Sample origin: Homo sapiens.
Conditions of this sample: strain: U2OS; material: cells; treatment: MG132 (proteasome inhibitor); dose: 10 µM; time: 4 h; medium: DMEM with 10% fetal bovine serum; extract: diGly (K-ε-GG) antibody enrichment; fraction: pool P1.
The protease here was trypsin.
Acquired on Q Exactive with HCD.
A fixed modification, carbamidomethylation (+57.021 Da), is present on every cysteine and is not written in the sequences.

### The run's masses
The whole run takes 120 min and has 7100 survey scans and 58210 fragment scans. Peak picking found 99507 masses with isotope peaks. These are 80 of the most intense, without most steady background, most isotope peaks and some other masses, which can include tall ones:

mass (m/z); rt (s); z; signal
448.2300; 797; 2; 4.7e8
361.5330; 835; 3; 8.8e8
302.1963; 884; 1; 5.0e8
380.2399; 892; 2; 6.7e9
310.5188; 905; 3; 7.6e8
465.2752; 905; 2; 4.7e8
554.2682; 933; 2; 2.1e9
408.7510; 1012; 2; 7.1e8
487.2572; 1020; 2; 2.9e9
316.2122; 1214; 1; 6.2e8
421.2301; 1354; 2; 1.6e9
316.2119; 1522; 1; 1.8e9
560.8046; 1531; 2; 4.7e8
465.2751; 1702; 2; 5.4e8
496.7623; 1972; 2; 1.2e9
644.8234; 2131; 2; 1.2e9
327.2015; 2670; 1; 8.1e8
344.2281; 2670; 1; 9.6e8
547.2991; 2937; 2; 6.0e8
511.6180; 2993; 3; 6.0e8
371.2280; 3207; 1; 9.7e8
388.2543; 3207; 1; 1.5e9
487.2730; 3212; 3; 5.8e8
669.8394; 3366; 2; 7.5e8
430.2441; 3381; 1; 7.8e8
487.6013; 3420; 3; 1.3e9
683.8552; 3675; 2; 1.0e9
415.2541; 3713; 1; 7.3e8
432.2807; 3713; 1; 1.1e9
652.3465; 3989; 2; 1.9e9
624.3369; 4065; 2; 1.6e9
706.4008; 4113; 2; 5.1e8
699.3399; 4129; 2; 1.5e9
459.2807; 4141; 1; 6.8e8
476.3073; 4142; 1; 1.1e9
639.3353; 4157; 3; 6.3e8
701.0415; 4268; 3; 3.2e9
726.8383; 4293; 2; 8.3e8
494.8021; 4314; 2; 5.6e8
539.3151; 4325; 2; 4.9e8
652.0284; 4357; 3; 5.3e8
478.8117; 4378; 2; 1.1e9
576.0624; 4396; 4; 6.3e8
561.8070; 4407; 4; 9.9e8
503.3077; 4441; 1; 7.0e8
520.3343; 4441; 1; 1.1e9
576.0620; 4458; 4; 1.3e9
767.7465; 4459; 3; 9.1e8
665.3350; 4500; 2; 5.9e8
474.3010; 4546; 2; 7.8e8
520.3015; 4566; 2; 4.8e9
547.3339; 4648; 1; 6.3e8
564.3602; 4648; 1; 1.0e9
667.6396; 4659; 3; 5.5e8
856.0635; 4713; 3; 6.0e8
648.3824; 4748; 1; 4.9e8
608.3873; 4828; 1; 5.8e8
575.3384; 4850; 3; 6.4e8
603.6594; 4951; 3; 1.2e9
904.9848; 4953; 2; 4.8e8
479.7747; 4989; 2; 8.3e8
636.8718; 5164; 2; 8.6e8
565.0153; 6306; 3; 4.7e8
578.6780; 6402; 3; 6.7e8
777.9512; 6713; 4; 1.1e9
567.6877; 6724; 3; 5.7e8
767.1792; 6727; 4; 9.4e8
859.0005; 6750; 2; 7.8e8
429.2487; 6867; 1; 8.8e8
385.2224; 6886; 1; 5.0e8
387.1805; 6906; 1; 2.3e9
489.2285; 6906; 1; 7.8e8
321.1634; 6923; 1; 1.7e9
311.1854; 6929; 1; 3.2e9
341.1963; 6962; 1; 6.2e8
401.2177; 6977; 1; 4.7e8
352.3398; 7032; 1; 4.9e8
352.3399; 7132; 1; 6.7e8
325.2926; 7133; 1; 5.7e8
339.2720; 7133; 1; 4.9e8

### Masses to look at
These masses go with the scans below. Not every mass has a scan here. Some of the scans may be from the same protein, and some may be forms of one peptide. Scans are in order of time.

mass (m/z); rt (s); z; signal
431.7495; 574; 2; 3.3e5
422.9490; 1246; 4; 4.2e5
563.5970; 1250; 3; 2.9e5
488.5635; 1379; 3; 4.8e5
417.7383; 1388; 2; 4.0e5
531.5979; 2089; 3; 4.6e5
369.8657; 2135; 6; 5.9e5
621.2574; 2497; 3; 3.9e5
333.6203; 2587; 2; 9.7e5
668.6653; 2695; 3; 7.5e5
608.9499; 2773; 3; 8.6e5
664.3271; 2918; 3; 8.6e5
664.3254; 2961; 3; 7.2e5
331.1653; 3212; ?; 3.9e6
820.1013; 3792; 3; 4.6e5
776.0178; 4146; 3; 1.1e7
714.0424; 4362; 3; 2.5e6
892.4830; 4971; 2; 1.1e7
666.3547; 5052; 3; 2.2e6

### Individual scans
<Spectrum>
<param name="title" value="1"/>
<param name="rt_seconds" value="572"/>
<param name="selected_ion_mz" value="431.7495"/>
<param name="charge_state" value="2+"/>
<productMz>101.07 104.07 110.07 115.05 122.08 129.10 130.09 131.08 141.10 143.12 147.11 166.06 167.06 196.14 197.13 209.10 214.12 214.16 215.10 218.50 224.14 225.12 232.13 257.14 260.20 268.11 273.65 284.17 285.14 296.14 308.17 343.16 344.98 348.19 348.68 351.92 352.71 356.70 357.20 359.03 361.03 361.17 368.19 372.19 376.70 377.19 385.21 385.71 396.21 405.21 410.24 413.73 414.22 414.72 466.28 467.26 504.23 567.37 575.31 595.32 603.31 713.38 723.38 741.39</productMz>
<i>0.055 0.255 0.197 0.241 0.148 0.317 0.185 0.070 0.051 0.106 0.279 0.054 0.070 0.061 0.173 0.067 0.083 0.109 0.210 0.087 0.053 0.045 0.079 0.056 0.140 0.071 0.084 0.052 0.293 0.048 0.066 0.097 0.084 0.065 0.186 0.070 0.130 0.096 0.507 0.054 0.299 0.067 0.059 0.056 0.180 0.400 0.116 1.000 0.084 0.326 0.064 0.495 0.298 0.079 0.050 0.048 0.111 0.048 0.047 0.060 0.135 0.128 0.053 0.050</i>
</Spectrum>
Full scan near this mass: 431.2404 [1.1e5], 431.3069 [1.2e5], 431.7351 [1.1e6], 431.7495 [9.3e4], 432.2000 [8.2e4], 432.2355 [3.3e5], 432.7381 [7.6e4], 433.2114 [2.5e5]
Marked peaks: 147.11: y1+ +K, 260.20: y2+ +L, 567.37: y5+ +AHV, 352.71: y6++ +H, 296.14: b3+ +SAH, 504.23: b5+ +AH, 603.31: b6+ +V, 129.10: y1-H2O+, 130.09: y1-NH3+, 131.08: a2+, 575.31: a6+, 110.07: H immonium
Proposed peptides:
1) SAHAHVLK (prob. 0.90)
Protein: DNA-binding protein RFX5 (RFX5, P48382)

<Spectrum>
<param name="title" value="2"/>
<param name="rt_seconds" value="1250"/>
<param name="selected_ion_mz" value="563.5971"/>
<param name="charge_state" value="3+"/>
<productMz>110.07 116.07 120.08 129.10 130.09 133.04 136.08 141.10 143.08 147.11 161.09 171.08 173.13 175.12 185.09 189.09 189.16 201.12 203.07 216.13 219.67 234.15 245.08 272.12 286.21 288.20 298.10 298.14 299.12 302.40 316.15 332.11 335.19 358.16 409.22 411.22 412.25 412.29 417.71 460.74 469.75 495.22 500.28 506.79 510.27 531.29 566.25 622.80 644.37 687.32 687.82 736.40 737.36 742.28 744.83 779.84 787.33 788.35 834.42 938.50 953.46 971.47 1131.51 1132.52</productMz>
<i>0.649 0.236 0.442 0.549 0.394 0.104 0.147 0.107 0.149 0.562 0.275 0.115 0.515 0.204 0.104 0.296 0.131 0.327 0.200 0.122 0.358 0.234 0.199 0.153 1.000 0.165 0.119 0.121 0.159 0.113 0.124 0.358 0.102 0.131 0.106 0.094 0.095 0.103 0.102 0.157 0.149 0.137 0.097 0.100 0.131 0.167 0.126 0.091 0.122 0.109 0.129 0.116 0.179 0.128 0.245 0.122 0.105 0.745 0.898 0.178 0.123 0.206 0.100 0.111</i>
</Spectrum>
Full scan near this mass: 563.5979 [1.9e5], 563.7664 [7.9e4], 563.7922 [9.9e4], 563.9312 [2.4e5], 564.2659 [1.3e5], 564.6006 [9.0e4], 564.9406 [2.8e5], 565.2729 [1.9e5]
Marked peaks: 147.11: y1+ +K, 234.15: y2+ +S, 335.19: y3+ +T, 495.22: y4+ +C, 737.36: y5+ +K(gg), 834.42: y6+ +P, 417.71: y6++, 971.47: y7+ +H, 1131.51: y8+ +C, 566.25: y8++, 622.80: y9++ +L, 687.32: y10++ +E, 744.83: y11++ +D, 788.35: y12++ +S, 201.12: b2+ +IS, 316.15: b3+ +D, 129.10: y1-H2O+, 130.09: y1-NH3+, 216.13: y2-H2O+, 953.46: y7-H2O+, 779.84: y12-NH3++, 298.14: b3-H2O+, 173.13: a2+, 161.09: internal TS-CO, 171.08: internal TS-H2O, 189.09: internal TS, 203.07: internal SD, 245.08: internal DE, 298.10: internal CH, 332.11: internal SDE, 358.16: internal DEL, 110.07: H immonium, 133.04: C(cam) immonium, 687.82: y10++ 13C
Proposed peptides:
1) ISDELCHPK(gg)CTSK (prob. 0.99)
Protein: Zinc finger MYM-type protein 1 (ZMYM1, Q5SVZ6)

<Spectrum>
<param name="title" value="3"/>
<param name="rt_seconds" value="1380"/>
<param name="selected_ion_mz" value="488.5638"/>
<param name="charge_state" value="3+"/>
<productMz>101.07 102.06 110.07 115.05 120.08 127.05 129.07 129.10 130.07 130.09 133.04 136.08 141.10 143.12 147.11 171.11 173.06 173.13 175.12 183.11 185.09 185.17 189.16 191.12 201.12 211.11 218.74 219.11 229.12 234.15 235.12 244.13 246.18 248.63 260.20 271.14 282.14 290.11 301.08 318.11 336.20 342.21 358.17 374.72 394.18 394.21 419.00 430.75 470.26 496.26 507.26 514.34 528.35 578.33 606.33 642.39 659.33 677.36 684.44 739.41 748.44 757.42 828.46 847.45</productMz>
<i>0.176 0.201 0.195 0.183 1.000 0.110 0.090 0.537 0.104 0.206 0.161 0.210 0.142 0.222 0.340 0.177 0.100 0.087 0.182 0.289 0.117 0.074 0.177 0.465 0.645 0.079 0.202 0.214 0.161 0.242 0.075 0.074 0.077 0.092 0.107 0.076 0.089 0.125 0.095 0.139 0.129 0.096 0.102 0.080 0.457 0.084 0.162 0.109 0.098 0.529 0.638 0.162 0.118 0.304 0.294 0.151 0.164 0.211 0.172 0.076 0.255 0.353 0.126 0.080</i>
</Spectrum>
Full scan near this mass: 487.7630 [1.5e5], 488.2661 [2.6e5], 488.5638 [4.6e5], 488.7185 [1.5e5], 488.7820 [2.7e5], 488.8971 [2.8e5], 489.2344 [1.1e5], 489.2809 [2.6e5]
Marked peaks: 147.11: y1+ +K, 234.15: y2+ +S, 394.18: y3+ +C, 507.26: y4+ +L, 606.33: y5+ +V, 173.06: b2+ +GD, 129.10: y1-H2O+, 130.09: y1-NH3+, 394.21: y7-H2O++, 101.07: Q immonium, 102.06: E immonium, 133.04: C(cam) immonium
Proposed peptides:
1) GDK(gg)DEQAVLCSK (prob. 0.99)
Protein: Sister chromatid cohesion protein DCC1 (DSCC1, Q9BVC3)

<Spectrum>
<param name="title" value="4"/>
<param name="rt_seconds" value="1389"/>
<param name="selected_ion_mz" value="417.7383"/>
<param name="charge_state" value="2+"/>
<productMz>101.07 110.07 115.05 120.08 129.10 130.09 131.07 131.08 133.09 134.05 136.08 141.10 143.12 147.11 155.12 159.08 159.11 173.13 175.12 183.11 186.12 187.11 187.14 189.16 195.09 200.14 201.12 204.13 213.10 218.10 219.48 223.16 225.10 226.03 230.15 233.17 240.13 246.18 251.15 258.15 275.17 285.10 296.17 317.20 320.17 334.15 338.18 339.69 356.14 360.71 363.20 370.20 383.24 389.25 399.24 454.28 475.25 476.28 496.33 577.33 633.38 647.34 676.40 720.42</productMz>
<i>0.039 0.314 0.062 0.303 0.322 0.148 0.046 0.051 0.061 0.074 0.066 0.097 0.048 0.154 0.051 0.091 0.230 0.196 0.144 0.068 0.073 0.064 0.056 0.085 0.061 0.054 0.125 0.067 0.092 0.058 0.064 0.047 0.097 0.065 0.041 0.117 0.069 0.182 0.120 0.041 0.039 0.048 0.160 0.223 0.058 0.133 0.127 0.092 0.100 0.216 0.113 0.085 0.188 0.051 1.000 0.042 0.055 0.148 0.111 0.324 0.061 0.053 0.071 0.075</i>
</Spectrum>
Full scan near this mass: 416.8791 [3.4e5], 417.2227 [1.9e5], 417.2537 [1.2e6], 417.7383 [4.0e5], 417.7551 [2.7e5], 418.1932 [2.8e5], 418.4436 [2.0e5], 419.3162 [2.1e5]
Marked peaks: 175.12: y1+ +R, 363.20: y3+ +TS, 476.28: y4+ +I, 577.33: y5+ +T, 676.40: y6+ +V, 159.08: b2+ +AS, 258.15: b3+ +V, 240.13: b3-H2O+, 131.08: a2+, 230.15: a3+
Proposed peptides:
1) ASVTITSR (prob. 0.75)
Protein: Lipoamide acyltransferase component of branched-chain alpha-keto acid dehydrogenase complex, mitochondrial (DBT, P11182), if the peptide is right

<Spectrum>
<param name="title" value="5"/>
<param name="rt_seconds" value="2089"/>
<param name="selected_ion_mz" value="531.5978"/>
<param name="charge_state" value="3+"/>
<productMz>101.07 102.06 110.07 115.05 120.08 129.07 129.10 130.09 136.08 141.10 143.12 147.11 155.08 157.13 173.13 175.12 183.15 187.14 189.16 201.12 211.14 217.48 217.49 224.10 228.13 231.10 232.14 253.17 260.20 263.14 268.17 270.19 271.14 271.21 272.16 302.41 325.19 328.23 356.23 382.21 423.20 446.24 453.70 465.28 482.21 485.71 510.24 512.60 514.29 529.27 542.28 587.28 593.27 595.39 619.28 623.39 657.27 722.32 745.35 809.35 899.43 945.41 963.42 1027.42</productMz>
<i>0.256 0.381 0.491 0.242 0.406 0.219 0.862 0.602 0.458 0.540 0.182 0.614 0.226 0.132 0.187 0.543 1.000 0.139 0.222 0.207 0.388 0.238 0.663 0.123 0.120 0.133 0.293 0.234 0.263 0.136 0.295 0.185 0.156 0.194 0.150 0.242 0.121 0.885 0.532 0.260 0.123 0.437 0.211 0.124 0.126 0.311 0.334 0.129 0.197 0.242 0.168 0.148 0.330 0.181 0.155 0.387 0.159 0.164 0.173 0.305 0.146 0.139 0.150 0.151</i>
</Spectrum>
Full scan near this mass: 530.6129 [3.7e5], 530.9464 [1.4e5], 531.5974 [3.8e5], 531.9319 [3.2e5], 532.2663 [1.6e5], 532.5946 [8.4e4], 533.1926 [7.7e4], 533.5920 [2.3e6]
Marked peaks: 175.12: y1+ +R, 423.20: y3+ +TM(ox), 510.24: y4+ +S, 657.27: y5+ +M(ox), 485.71: y8++ +PSE, 1027.42: y9+ +G, 619.28: y11++ +PL, 356.23: b2+ +K(gg)I, 623.39: b5+ +PLG, 542.28: b9++, 446.24: y4-CH4SO+, 593.27: y5-CH4SO+, 722.32: y6-CH4SO+, 809.35: y7-CH4SO+, 453.70: y8-CH4SO++, 963.42: y9-CH4SO+, 587.28: y11-CH4SO++, 328.23: a2+, 595.39: a5+, 268.17: internal PLG, 102.06: E immonium
Proposed peptides:
1) K(gg)IPLGPSEM(ox)STM(ox)R (prob. 0.99)
Protein: Zinc finger SWIM domain-containing protein 8 (ZSWIM8, A7E2V4)

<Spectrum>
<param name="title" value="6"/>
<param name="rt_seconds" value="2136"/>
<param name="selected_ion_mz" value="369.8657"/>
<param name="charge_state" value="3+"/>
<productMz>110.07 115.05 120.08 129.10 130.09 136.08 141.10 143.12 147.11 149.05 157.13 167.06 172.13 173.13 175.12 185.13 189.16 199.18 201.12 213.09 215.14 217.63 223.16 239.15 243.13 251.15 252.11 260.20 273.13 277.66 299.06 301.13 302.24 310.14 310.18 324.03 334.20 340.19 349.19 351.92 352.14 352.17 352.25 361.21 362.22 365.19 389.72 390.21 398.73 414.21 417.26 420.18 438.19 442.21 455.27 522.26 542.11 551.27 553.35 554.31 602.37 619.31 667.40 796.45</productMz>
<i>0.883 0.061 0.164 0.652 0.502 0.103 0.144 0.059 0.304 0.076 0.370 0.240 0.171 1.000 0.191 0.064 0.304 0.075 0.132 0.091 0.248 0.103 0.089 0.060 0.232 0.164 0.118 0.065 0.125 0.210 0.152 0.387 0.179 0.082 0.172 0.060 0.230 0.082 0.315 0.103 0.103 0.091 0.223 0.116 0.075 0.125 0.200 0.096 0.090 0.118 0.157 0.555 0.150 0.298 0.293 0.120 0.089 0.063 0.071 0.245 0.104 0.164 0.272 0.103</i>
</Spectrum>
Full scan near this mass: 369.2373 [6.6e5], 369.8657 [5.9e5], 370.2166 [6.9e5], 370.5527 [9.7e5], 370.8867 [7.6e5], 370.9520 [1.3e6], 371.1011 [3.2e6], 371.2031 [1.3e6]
Marked peaks: 147.11: y1+ +K, 310.18: y2+ +Y, 522.26: y4+ +PD, 619.31: y5+ +P, 390.21: b2+ +K(gg)F, 129.10: y1-H2O+, 130.09: y1-NH3+, 362.22: a2+, 120.08: F immonium, 136.08: Y immonium
Proposed peptides:
1) K(gg)FVPPDYK (prob. 0.80)
Protein: 3'-5' RNA nuclease TATDN2 (TATDN2, Q93075), if the peptide is right

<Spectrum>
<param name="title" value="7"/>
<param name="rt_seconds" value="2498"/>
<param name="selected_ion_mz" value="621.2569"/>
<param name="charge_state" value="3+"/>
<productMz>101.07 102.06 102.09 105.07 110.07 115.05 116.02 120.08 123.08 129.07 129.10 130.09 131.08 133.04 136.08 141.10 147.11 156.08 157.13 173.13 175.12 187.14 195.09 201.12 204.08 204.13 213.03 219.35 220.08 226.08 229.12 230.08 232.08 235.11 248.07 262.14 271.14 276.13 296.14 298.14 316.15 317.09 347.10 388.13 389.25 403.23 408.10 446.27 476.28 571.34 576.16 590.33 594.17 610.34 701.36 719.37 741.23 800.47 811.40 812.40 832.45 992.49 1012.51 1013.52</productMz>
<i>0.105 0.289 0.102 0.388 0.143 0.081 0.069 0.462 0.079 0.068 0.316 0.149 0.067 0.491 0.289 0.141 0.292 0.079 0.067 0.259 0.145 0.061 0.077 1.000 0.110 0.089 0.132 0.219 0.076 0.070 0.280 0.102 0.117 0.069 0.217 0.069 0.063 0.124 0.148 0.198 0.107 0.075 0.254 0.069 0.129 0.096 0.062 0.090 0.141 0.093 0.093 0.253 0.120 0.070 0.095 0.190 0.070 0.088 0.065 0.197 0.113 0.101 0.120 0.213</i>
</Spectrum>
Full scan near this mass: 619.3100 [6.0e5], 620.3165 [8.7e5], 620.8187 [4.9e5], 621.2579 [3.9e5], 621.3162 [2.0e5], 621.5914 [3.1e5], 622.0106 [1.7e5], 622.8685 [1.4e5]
Marked peaks: 147.11: y1+ +K, 389.25: y2+ +K(gg), 476.28: y3+ +S, 590.33: y4+ +N, 719.37: y5+ +E, 832.45: y6+ +L, 992.49: y7+ +C, 248.07: b2+ +SC, 408.10: b3+ +C, 594.17: b5+ +AD, 741.23: b6+ +F, 129.10: y1-H2O+, 130.09: y1-NH3+, 701.36: y5-H2O+, 576.16: b5-H2O+, 220.08: a2+, 347.10: internal CAD, 102.06: E immonium, 120.08: F immonium, 133.04: C(cam) immonium
Proposed peptides:
1) SCCADFECLENSK(gg)K (prob. 0.99)
Protein: Zinc finger MYM-type protein 1 (ZMYM1, Q5SVZ6)

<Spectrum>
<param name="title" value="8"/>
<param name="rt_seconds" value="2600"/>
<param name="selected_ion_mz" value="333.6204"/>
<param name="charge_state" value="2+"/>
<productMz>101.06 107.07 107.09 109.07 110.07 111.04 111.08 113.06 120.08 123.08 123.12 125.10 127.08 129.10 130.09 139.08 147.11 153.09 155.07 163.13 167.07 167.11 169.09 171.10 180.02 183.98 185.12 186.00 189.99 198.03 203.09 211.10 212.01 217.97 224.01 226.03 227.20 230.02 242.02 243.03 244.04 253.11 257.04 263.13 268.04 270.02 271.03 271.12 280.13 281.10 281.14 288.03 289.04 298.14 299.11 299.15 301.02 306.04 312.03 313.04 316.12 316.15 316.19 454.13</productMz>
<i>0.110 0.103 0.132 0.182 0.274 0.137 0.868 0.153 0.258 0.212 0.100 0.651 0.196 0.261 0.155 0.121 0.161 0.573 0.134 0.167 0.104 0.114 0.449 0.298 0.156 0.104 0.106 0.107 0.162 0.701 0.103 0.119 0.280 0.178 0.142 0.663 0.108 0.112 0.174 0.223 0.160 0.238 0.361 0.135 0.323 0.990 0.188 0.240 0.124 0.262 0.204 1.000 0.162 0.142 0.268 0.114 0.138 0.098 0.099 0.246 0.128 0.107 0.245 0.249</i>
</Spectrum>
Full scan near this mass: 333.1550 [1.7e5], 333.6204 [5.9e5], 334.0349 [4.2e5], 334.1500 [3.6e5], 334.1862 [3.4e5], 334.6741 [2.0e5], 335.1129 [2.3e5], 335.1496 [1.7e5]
Marked peaks: nothing assigned
Proposed peptides: unknown

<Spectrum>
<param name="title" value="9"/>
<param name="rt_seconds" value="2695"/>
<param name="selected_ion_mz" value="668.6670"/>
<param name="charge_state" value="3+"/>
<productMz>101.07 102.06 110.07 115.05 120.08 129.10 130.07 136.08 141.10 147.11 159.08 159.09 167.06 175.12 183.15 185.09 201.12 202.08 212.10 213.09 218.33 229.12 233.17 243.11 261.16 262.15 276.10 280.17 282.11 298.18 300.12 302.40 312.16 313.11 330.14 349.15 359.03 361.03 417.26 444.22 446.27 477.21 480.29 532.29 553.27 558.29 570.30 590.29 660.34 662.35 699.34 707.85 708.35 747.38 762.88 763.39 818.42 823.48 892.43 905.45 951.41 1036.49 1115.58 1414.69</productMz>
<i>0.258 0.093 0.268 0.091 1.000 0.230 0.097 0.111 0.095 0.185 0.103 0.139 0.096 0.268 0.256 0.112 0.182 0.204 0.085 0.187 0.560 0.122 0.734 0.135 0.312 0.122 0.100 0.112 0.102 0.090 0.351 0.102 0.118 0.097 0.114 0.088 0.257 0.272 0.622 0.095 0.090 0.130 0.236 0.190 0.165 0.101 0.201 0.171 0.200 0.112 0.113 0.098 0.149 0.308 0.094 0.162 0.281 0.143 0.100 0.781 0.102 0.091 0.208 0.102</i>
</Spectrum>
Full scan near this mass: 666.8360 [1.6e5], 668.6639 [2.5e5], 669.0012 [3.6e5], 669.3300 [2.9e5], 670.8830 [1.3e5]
Marked peaks: 175.12: y1+ +R, 417.26: y2+ +K(gg), 532.29: y3+ +D, 660.34: y4+ +Q, 747.38: y5+ +S, 818.42: y6+ +A, 905.45: y7+ +S, 1115.58: y9+ +PI, 558.29: y9++, 1414.69: y12+ +PDS, 707.85: y12++, 261.16: b2+ +IF, 590.29: b5+ +SNQ, 699.34: y12-NH3++, 762.88: y13-H2O++, 444.22: b4-H2O+, 233.17: a2+, 159.08: internal SA, 185.09: internal SP, 201.12: internal IS, 202.08: internal SN, 213.09: internal PD, 243.11: internal NQ, 280.17: internal SPI-H2O, 282.11: internal PDS-H2O, 298.18: internal SPI, 300.12: internal PDS, 330.14: internal SNQ, 349.15: internal FSN, 477.21: internal FSNQ, 101.07: Q immonium, 120.08: F immonium, 708.35: y12++ 13C
Proposed peptides:
1) IFSNQPDSPISASQDK(gg)R (prob. 0.99)
Protein: Nephrocystin-4 (NPHP4, O75161)

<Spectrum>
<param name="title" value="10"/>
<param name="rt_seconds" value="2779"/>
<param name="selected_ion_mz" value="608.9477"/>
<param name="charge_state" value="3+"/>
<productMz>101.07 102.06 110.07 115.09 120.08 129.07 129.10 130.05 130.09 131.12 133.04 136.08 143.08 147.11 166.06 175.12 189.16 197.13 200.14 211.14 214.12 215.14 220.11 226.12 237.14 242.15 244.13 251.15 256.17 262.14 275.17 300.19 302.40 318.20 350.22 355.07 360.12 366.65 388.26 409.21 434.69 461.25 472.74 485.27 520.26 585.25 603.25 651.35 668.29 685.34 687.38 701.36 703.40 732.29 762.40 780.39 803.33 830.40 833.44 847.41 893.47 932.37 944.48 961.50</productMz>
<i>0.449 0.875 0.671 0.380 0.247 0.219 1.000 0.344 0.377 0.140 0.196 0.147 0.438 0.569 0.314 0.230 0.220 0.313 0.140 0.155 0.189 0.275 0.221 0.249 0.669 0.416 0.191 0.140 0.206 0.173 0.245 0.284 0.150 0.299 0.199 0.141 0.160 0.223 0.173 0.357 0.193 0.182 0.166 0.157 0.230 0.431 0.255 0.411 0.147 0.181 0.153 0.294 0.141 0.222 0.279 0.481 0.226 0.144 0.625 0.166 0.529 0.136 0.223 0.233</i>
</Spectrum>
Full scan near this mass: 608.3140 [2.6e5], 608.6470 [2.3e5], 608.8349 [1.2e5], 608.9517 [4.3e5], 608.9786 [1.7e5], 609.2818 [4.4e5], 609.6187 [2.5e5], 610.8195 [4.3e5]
Marked peaks: 147.11: y1+ +K, 262.14: y2+ +D, 409.21: y3+ +F, 651.35: y4+ +K(gg), 780.39: y5+ +E, 893.47: y6+ +I, 130.05: b1+ +(ac)-S, 585.25: b5+, 732.29: b6+ +M(ox), 366.65: b6++, 803.33: b7+ +A, 932.37: b8+ +E, 129.10: y1-H2O+, 130.09: y1-NH3+, 244.13: y2-H2O+, 668.29: b6-CH4SO+, 102.06: a1+, 360.12: internal PDM(ox), 485.27: internal IEK(gg), 120.08: F immonium
Proposed peptides:
1) (ac)-SDKPDM(ox)AEIEK(gg)FDK (prob. 0.99)
Protein: Thymosin beta-4 (TMSB4X, P62328)
Probable co-eluting peptide: EIVHIQAGQCGNQIGAK (3+, m/z 608.31): 275.17: y3+, 388.26: y4+, 687.38: y7+, 847.41: y8+

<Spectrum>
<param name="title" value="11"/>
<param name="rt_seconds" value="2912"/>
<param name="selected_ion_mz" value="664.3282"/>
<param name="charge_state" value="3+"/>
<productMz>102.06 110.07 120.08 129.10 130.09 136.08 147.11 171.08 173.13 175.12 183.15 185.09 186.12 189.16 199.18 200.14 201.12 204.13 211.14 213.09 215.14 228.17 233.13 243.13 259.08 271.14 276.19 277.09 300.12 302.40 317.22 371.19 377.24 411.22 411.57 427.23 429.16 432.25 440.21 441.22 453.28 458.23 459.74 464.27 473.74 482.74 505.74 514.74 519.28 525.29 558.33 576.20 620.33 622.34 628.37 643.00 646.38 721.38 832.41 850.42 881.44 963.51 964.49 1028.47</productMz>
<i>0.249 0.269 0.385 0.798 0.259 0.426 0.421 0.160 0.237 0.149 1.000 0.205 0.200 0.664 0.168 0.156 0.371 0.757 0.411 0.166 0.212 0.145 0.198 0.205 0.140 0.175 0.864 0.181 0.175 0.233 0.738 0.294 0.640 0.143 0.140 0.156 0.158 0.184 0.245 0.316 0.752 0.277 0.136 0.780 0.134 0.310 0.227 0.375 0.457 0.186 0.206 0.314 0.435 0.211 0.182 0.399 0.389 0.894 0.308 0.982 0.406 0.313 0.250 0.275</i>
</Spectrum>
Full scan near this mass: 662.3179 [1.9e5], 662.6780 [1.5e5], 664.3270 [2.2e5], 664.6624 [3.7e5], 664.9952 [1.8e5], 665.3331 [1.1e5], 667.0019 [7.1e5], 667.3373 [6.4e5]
Marked peaks: 147.11: y1+ +K, 204.13: y2+ +G, 317.22: y3+ +L, 432.25: y4+ +D, 519.28: y5+ +S, 620.33: y6+ +T, 721.38: y7+ +T, 850.42: y8+ +E, 963.51: y9+ +I, 211.14: b2+ +PL, 453.28: b3+ +K(gg), 881.44: b7+, 441.22: b7++, 1028.47: b8+ +M(ox), 514.74: b8++, 129.10: y1-H2O+, 130.09: y1-NH3+, 186.12: y2-H2O+, 832.41: y8-H2O+, 473.74: y9-NH3++, 505.74: b8-H2O++, 183.15: a2+, 643.00: precursor-CH4SO+++, 185.09: internal PS, 215.14: internal IE-CO, 243.13: internal IE, 259.08: internal EM(ox)-H2O, 277.09: internal EM(ox), 300.12: internal PSD, 429.16: internal PSDE, 576.20: internal PSDEM(ox), 102.06: E immonium
Proposed peptides:
1) PLK(gg)PSDEM(ox)IETTSDLGK (prob. 0.99)
Protein: Zinc finger MYM-type protein 1 (ZMYM1, Q5SVZ6)

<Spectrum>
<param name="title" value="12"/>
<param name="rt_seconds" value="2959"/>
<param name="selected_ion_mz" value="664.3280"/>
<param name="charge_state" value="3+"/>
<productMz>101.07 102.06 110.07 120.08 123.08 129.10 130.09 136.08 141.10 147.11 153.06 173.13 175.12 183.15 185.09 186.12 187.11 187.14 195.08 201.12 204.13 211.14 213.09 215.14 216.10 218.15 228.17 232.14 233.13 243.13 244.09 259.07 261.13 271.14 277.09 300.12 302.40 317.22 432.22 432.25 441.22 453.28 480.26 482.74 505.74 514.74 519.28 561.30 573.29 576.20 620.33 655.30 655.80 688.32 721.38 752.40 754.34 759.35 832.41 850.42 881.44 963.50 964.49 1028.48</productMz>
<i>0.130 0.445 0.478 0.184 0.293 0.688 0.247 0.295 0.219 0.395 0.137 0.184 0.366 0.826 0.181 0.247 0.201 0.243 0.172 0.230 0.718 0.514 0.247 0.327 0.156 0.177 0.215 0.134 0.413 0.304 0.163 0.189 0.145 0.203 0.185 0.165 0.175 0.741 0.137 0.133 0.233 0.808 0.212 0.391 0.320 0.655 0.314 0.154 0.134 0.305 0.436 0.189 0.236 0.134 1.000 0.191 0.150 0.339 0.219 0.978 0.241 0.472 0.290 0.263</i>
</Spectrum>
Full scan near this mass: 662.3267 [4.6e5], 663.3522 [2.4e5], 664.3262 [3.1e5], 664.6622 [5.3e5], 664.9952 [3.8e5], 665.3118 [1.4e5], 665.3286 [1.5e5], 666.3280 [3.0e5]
The same precursor as scan 11. Shared peaks include scan 11's y2+, y3+, y4+, y5+, y6+, y7+, y8+ and y9+.
Marked peaks: 147.11: y1+ +K, 204.13: y2+ +G, 317.22: y3+ +L, 432.25: y4+ +D, 519.28: y5+ +S, 620.33: y6+ +T, 721.38: y7+ +T, 850.42: y8+ +E, 963.50: y9+ +I, 211.14: b2+ +PL, 453.28: b3+ +K(gg), 752.40: b6+ +PSD, 881.44: b7+ +E, 441.22: b7++, 1028.48: b8+ +M(ox), 514.74: b8++, 129.10: y1-H2O+, 130.09: y1-NH3+, 186.12: y2-H2O+, 187.11: y2-NH3+, 832.41: y8-H2O+, 432.22: b7-H2O++, 505.74: b8-H2O++, 183.15: a2+, 185.09: internal PS, 215.14: internal IE-CO, 233.13: internal M(ox)I-CO, 243.13: internal IE, 259.07: internal EM(ox)-H2O, 261.13: internal M(ox)I, 277.09: internal EM(ox), 300.12: internal PSD, 576.20: internal PSDEM(ox), 102.06: E immonium
Proposed peptides:
1) PLK(gg)PSDEM(ox)IETTSDLGK (prob. 0.99)
Protein: Zinc finger MYM-type protein 1 (ZMYM1, Q5SVZ6)

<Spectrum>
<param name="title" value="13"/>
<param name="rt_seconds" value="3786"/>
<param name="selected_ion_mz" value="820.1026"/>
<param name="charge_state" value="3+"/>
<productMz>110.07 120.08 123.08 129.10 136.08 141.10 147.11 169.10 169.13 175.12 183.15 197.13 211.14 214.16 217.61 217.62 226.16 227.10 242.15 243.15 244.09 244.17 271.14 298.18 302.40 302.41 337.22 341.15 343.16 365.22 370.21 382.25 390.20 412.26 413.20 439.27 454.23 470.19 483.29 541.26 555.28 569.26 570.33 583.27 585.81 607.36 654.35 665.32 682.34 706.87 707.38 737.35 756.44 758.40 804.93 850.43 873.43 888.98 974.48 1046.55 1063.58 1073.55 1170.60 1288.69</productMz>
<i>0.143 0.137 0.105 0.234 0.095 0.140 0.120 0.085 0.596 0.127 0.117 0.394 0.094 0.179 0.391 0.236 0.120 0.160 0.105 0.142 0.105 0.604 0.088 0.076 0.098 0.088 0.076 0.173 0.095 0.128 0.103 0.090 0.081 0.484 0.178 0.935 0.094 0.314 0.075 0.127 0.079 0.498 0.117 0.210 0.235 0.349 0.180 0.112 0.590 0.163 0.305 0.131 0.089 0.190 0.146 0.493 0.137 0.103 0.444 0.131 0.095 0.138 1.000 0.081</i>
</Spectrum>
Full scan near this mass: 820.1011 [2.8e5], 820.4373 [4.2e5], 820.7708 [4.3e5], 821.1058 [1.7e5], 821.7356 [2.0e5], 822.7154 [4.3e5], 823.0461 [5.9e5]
Marked peaks: 147.11: y1+ +K, 244.17: y2+ +P, 412.26: y4+ +PA, 483.29: y5+ +A, 242.15: y5++, 570.33: y6+ +S, 758.40: y8+ +ST, 873.43: y9+ +D, 974.48: y10+ +T, 1073.55: y11+ +V, 1170.60: y12+ +P, 585.81: y12++, 706.87: y13++ +K(gg), 804.93: y15++ +PV, 888.98: y17++ +PA, 211.14: b2+ +IP, 454.23: b4+ +EN, 583.27: b5+ +E, 682.34: b6+ +V, 850.43: b8+ +PA, 1046.55: b10+ +PV, 1288.69: b11+ +K(gg), 129.10: y1-H2O+, 226.16: y2-H2O+, 298.18: y3-NH3+, 654.35: y7-NH3+, 665.32: b6-NH3+, 183.15: a2+, 555.28: a5+, 141.10: internal PA-CO, 169.10: internal PA, 169.13: internal VP-CO, 197.13: internal VP, 227.10: internal PE, 244.09: internal EN, 341.15: internal PEN, 343.16: internal NEV, 365.22: internal VPAP, 413.20: internal PVTD, 439.27: internal PVK(gg), 470.19: internal PENE, 569.26: internal PENEV, 607.36: internal PAPVK(gg)
Proposed peptides:
1) IPENEVPAPVK(gg)PVTDSTSAPAPK (prob. 0.99)
Protein: Intersectin-1 (ITSN1, Q15811)

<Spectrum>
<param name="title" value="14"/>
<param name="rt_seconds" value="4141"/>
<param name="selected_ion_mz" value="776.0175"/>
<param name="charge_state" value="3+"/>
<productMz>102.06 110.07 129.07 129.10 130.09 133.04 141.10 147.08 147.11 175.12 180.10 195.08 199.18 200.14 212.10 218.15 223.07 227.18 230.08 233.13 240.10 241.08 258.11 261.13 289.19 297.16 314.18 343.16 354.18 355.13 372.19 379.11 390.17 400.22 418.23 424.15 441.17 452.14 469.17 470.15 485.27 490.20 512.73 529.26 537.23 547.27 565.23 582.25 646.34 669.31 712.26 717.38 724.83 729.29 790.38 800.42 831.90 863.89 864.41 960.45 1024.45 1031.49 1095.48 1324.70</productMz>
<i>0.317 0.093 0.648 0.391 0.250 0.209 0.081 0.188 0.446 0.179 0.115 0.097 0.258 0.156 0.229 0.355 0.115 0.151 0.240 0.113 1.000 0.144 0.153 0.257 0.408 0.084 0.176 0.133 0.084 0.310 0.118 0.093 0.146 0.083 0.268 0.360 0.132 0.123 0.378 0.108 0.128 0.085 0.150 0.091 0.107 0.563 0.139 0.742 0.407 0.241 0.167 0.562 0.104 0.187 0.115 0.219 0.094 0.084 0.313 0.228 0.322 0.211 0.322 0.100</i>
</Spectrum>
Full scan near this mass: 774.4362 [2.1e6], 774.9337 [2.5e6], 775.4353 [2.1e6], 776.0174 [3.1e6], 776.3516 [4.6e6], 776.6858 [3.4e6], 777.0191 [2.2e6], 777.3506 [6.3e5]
Marked peaks: 147.11: y1+ +K, 218.15: y2+ +A, 289.19: y3+ +A, 418.23: y4+ +E, 547.27: y5+ +E, 646.34: y6+ +V, 717.38: y7+ +A, 864.41: y8+ +M(ox), 1024.45: y9+ +C, 512.73: y9++, 1095.48: y10+ +A, 669.31: y11++ +K(gg), 790.38: y13++ +LE, 863.89: y14++ +M(ox), 258.11: b2+ +EQ, 129.10: y1-H2O+, 130.09: y1-NH3+, 200.14: y2-H2O+, 400.22: y4-H2O+, 529.26: y5-H2O+, 800.42: y8-CH4SO+, 960.45: y9-CH4SO+, 1031.49: y10-CH4SO+, 724.83: y12-H2O++, 831.90: y14-CH4SO++, 240.10: b2-H2O+, 241.08: b2-NH3+, 355.13: b3-H2O+, 469.17: b4-H2O+, 470.15: b4-NH3+, 582.25: b5-H2O+, 729.29: b6-H2O+, 102.06: a1+, 230.08: internal DN, 233.13: internal LM(ox)-CO, 261.13: internal LM(ox), 314.18: internal K(gg)A, 343.16: internal DNL, 354.18: internal EK(gg)-H2O, 372.19: internal EK(gg), 379.11: internal ACM(ox), 390.17: internal M(ox)LE, 485.27: internal LEK(gg), 490.20: internal DNLM(ox), 133.04: C(cam) immonium
Proposed peptides:
1) EQDNLM(ox)LEK(gg)ACM(ox)AVEEAAK (prob. 0.99)
Protein: Zinc finger SWIM domain-containing protein 8 (ZSWIM8, A7E2V4)

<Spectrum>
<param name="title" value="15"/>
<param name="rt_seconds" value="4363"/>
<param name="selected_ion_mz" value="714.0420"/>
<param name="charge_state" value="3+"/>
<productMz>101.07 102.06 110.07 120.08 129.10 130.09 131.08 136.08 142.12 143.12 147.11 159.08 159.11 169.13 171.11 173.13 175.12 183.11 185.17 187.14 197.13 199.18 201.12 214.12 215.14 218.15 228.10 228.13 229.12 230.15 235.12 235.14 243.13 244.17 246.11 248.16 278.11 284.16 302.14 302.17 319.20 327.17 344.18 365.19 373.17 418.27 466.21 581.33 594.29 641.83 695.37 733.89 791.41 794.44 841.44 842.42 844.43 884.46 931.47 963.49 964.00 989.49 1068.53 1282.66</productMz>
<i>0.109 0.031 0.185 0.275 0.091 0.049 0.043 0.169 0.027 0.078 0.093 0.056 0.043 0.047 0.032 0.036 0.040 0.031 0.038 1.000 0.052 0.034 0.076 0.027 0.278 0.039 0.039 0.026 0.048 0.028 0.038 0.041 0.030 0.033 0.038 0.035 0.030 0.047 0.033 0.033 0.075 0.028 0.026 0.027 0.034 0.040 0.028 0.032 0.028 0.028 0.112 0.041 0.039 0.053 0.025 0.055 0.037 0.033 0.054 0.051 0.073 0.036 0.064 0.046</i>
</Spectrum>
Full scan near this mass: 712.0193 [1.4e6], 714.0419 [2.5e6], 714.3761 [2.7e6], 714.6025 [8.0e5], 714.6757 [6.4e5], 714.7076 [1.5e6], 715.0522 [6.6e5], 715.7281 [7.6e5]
Marked peaks: 147.11: y1+ +K, 248.16: y2+ +T, 594.29: y4+ +W(diox)Q, 844.43: y6+ +HL, 931.47: y7+ +S, 1068.53: y8+ +H, 1282.66: y10+ +TI, 641.83: y10++, 733.89: y12++ +AI, 791.41: y13++ +D, 884.46: y15++ +SV, 963.49: y17++ +SA, 215.14: b2+ +TL, 302.17: b3+ +S, 129.10: y1-H2O+, 130.09: y1-NH3+, 230.15: y2-H2O+, 197.13: b2-H2O+, 284.16: b3-H2O+, 187.14: a2+, 131.08: internal SA-CO, 159.08: internal SA, 173.13: internal LS-CO, 183.11: internal LS-H2O, 201.12: internal LS, 228.10: internal SAS-H2O, 246.11: internal SAS, 302.14: internal SVD, 373.17: internal ASVD, 101.07: Q immonium, 110.07: H immonium, 964.00: y17++ 13C
Proposed peptides:
1) TLSASVDAITIHSHLW(diox)QTK (prob. 0.85)
Protein: Calmodulin-regulated spectrin-associated protein 2 (CAMSAP2, Q08AD1)

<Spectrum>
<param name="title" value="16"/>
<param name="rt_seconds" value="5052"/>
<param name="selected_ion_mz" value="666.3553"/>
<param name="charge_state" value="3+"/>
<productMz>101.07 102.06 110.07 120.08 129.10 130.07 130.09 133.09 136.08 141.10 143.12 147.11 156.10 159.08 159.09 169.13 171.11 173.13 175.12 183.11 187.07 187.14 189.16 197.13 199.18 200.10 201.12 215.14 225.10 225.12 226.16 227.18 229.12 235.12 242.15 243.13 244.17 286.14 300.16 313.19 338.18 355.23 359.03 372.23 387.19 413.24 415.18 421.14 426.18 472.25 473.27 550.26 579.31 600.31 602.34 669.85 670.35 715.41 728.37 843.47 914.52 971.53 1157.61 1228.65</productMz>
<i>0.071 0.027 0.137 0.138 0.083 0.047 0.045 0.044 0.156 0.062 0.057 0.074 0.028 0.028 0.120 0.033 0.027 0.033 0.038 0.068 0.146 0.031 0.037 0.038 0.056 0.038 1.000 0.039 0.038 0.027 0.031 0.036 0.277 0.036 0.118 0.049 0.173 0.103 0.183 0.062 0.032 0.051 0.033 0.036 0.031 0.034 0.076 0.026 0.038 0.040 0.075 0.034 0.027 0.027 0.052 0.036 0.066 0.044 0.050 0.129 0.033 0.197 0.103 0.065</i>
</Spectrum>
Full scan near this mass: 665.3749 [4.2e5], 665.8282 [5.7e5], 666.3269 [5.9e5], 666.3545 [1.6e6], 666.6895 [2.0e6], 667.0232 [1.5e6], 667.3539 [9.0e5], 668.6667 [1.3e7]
Marked peaks: 147.11: y1+ +K, 244.17: y2+ +P, 372.23: y4+ +GA, 473.27: y5+ +T, 715.41: y6+ +K(gg), 843.47: y8+ +GA, 971.53: y10+ +GA, 1157.61: y11+ +W, 579.31: y11++, 1228.65: y12+ +A, 229.12: b2+ +DL, 286.14: b3+ +G, 415.18: b4+ +E, 129.10: y1-H2O+, 130.09: y1-NH3+, 226.16: y2-H2O+, 669.85: y13-H2O++, 670.35: y13-NH3++, 201.12: a2+, 387.19: a4+, 143.12: internal LG-CO, 159.08: internal TG, 171.11: internal LG, 187.07: internal GE, 199.18: internal LL-CO, 200.10: internal QA, 215.14: internal EL-CO, 225.12: internal EL-H2O, 227.18: internal LL, 242.15: internal LQ, 243.13: internal EL, 300.16: internal LGE, 313.19: internal LQA, 355.23: internal LLQ, 413.24: internal LGEL, 472.25: internal GAK(gg)T, 101.07: Q immonium, 102.06: E immonium, 159.09: W immonium
Proposed peptides:
1) DLGELLQAWGAGAK(gg)TGAPK (prob. 0.99)
Protein: Coiled-coil domain-containing protein 22 (CCDC22, O60826)

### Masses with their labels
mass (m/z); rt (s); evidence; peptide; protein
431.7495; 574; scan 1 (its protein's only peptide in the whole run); SAHAHVLK; RFX5 (rests on one peptide)
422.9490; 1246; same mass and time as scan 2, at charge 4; ISDELCHPK(gg)CTSK; ZMYM1
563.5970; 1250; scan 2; ISDELCHPK(gg)CTSK; ZMYM1
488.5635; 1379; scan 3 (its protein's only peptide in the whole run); GDK(gg)DEQAVLCSK; DSCC1 (rests on one peptide)
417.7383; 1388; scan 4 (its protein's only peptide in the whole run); ASVTITSR (uncertain); DBT, if the peptide is right (rests on one peptide)
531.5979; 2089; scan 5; K(gg)IPLGPSEM(ox)STM(ox)R; ZSWIM8
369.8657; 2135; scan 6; K(gg)FVPPDYK (uncertain); TATDN2, if the peptide is right
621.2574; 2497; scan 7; SCCADFECLENSK(gg)K; ZMYM1
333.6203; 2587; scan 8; not assigned; -
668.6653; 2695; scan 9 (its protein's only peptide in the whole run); IFSNQPDSPISASQDK(gg)R; NPHP4 (rests on one peptide)
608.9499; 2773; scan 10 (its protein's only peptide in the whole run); (ac)-SDKPDM(ox)AEIEK(gg)FDK; TMSB4X (rests on one peptide)
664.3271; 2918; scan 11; PLK(gg)PSDEM(ox)IETTSDLGK; ZMYM1
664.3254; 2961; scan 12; PLK(gg)PSDEM(ox)IETTSDLGK; ZMYM1
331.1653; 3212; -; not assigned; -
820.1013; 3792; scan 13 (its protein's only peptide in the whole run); IPENEVPAPVK(gg)PVTDSTSAPAPK; ITSN1 (rests on one peptide)
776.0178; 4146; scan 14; EQDNLM(ox)LEK(gg)ACM(ox)AVEEAAK; ZSWIM8
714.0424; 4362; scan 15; TLSASVDAITIHSHLW(diox)QTK; CAMSAP2
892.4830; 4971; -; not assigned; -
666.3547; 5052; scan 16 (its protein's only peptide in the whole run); DLGELLQAWGAGAK(gg)TGAPK; CCDC22 (rests on one peptide)

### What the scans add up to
- Scans 2, 7, 11 and 12: 3 peptides of Zinc finger MYM-type protein 1 (ZMYM1, Q5SVZ6). These scans cover residues 282-298, 433-445 and 459-472 of its 1142 residues.
- Scans 5 and 14: 2 peptides of Zinc finger SWIM domain-containing protein 8 (ZSWIM8, A7E2V4). These scans cover residues 891-903 and 1386-1404 of its 1837 residues.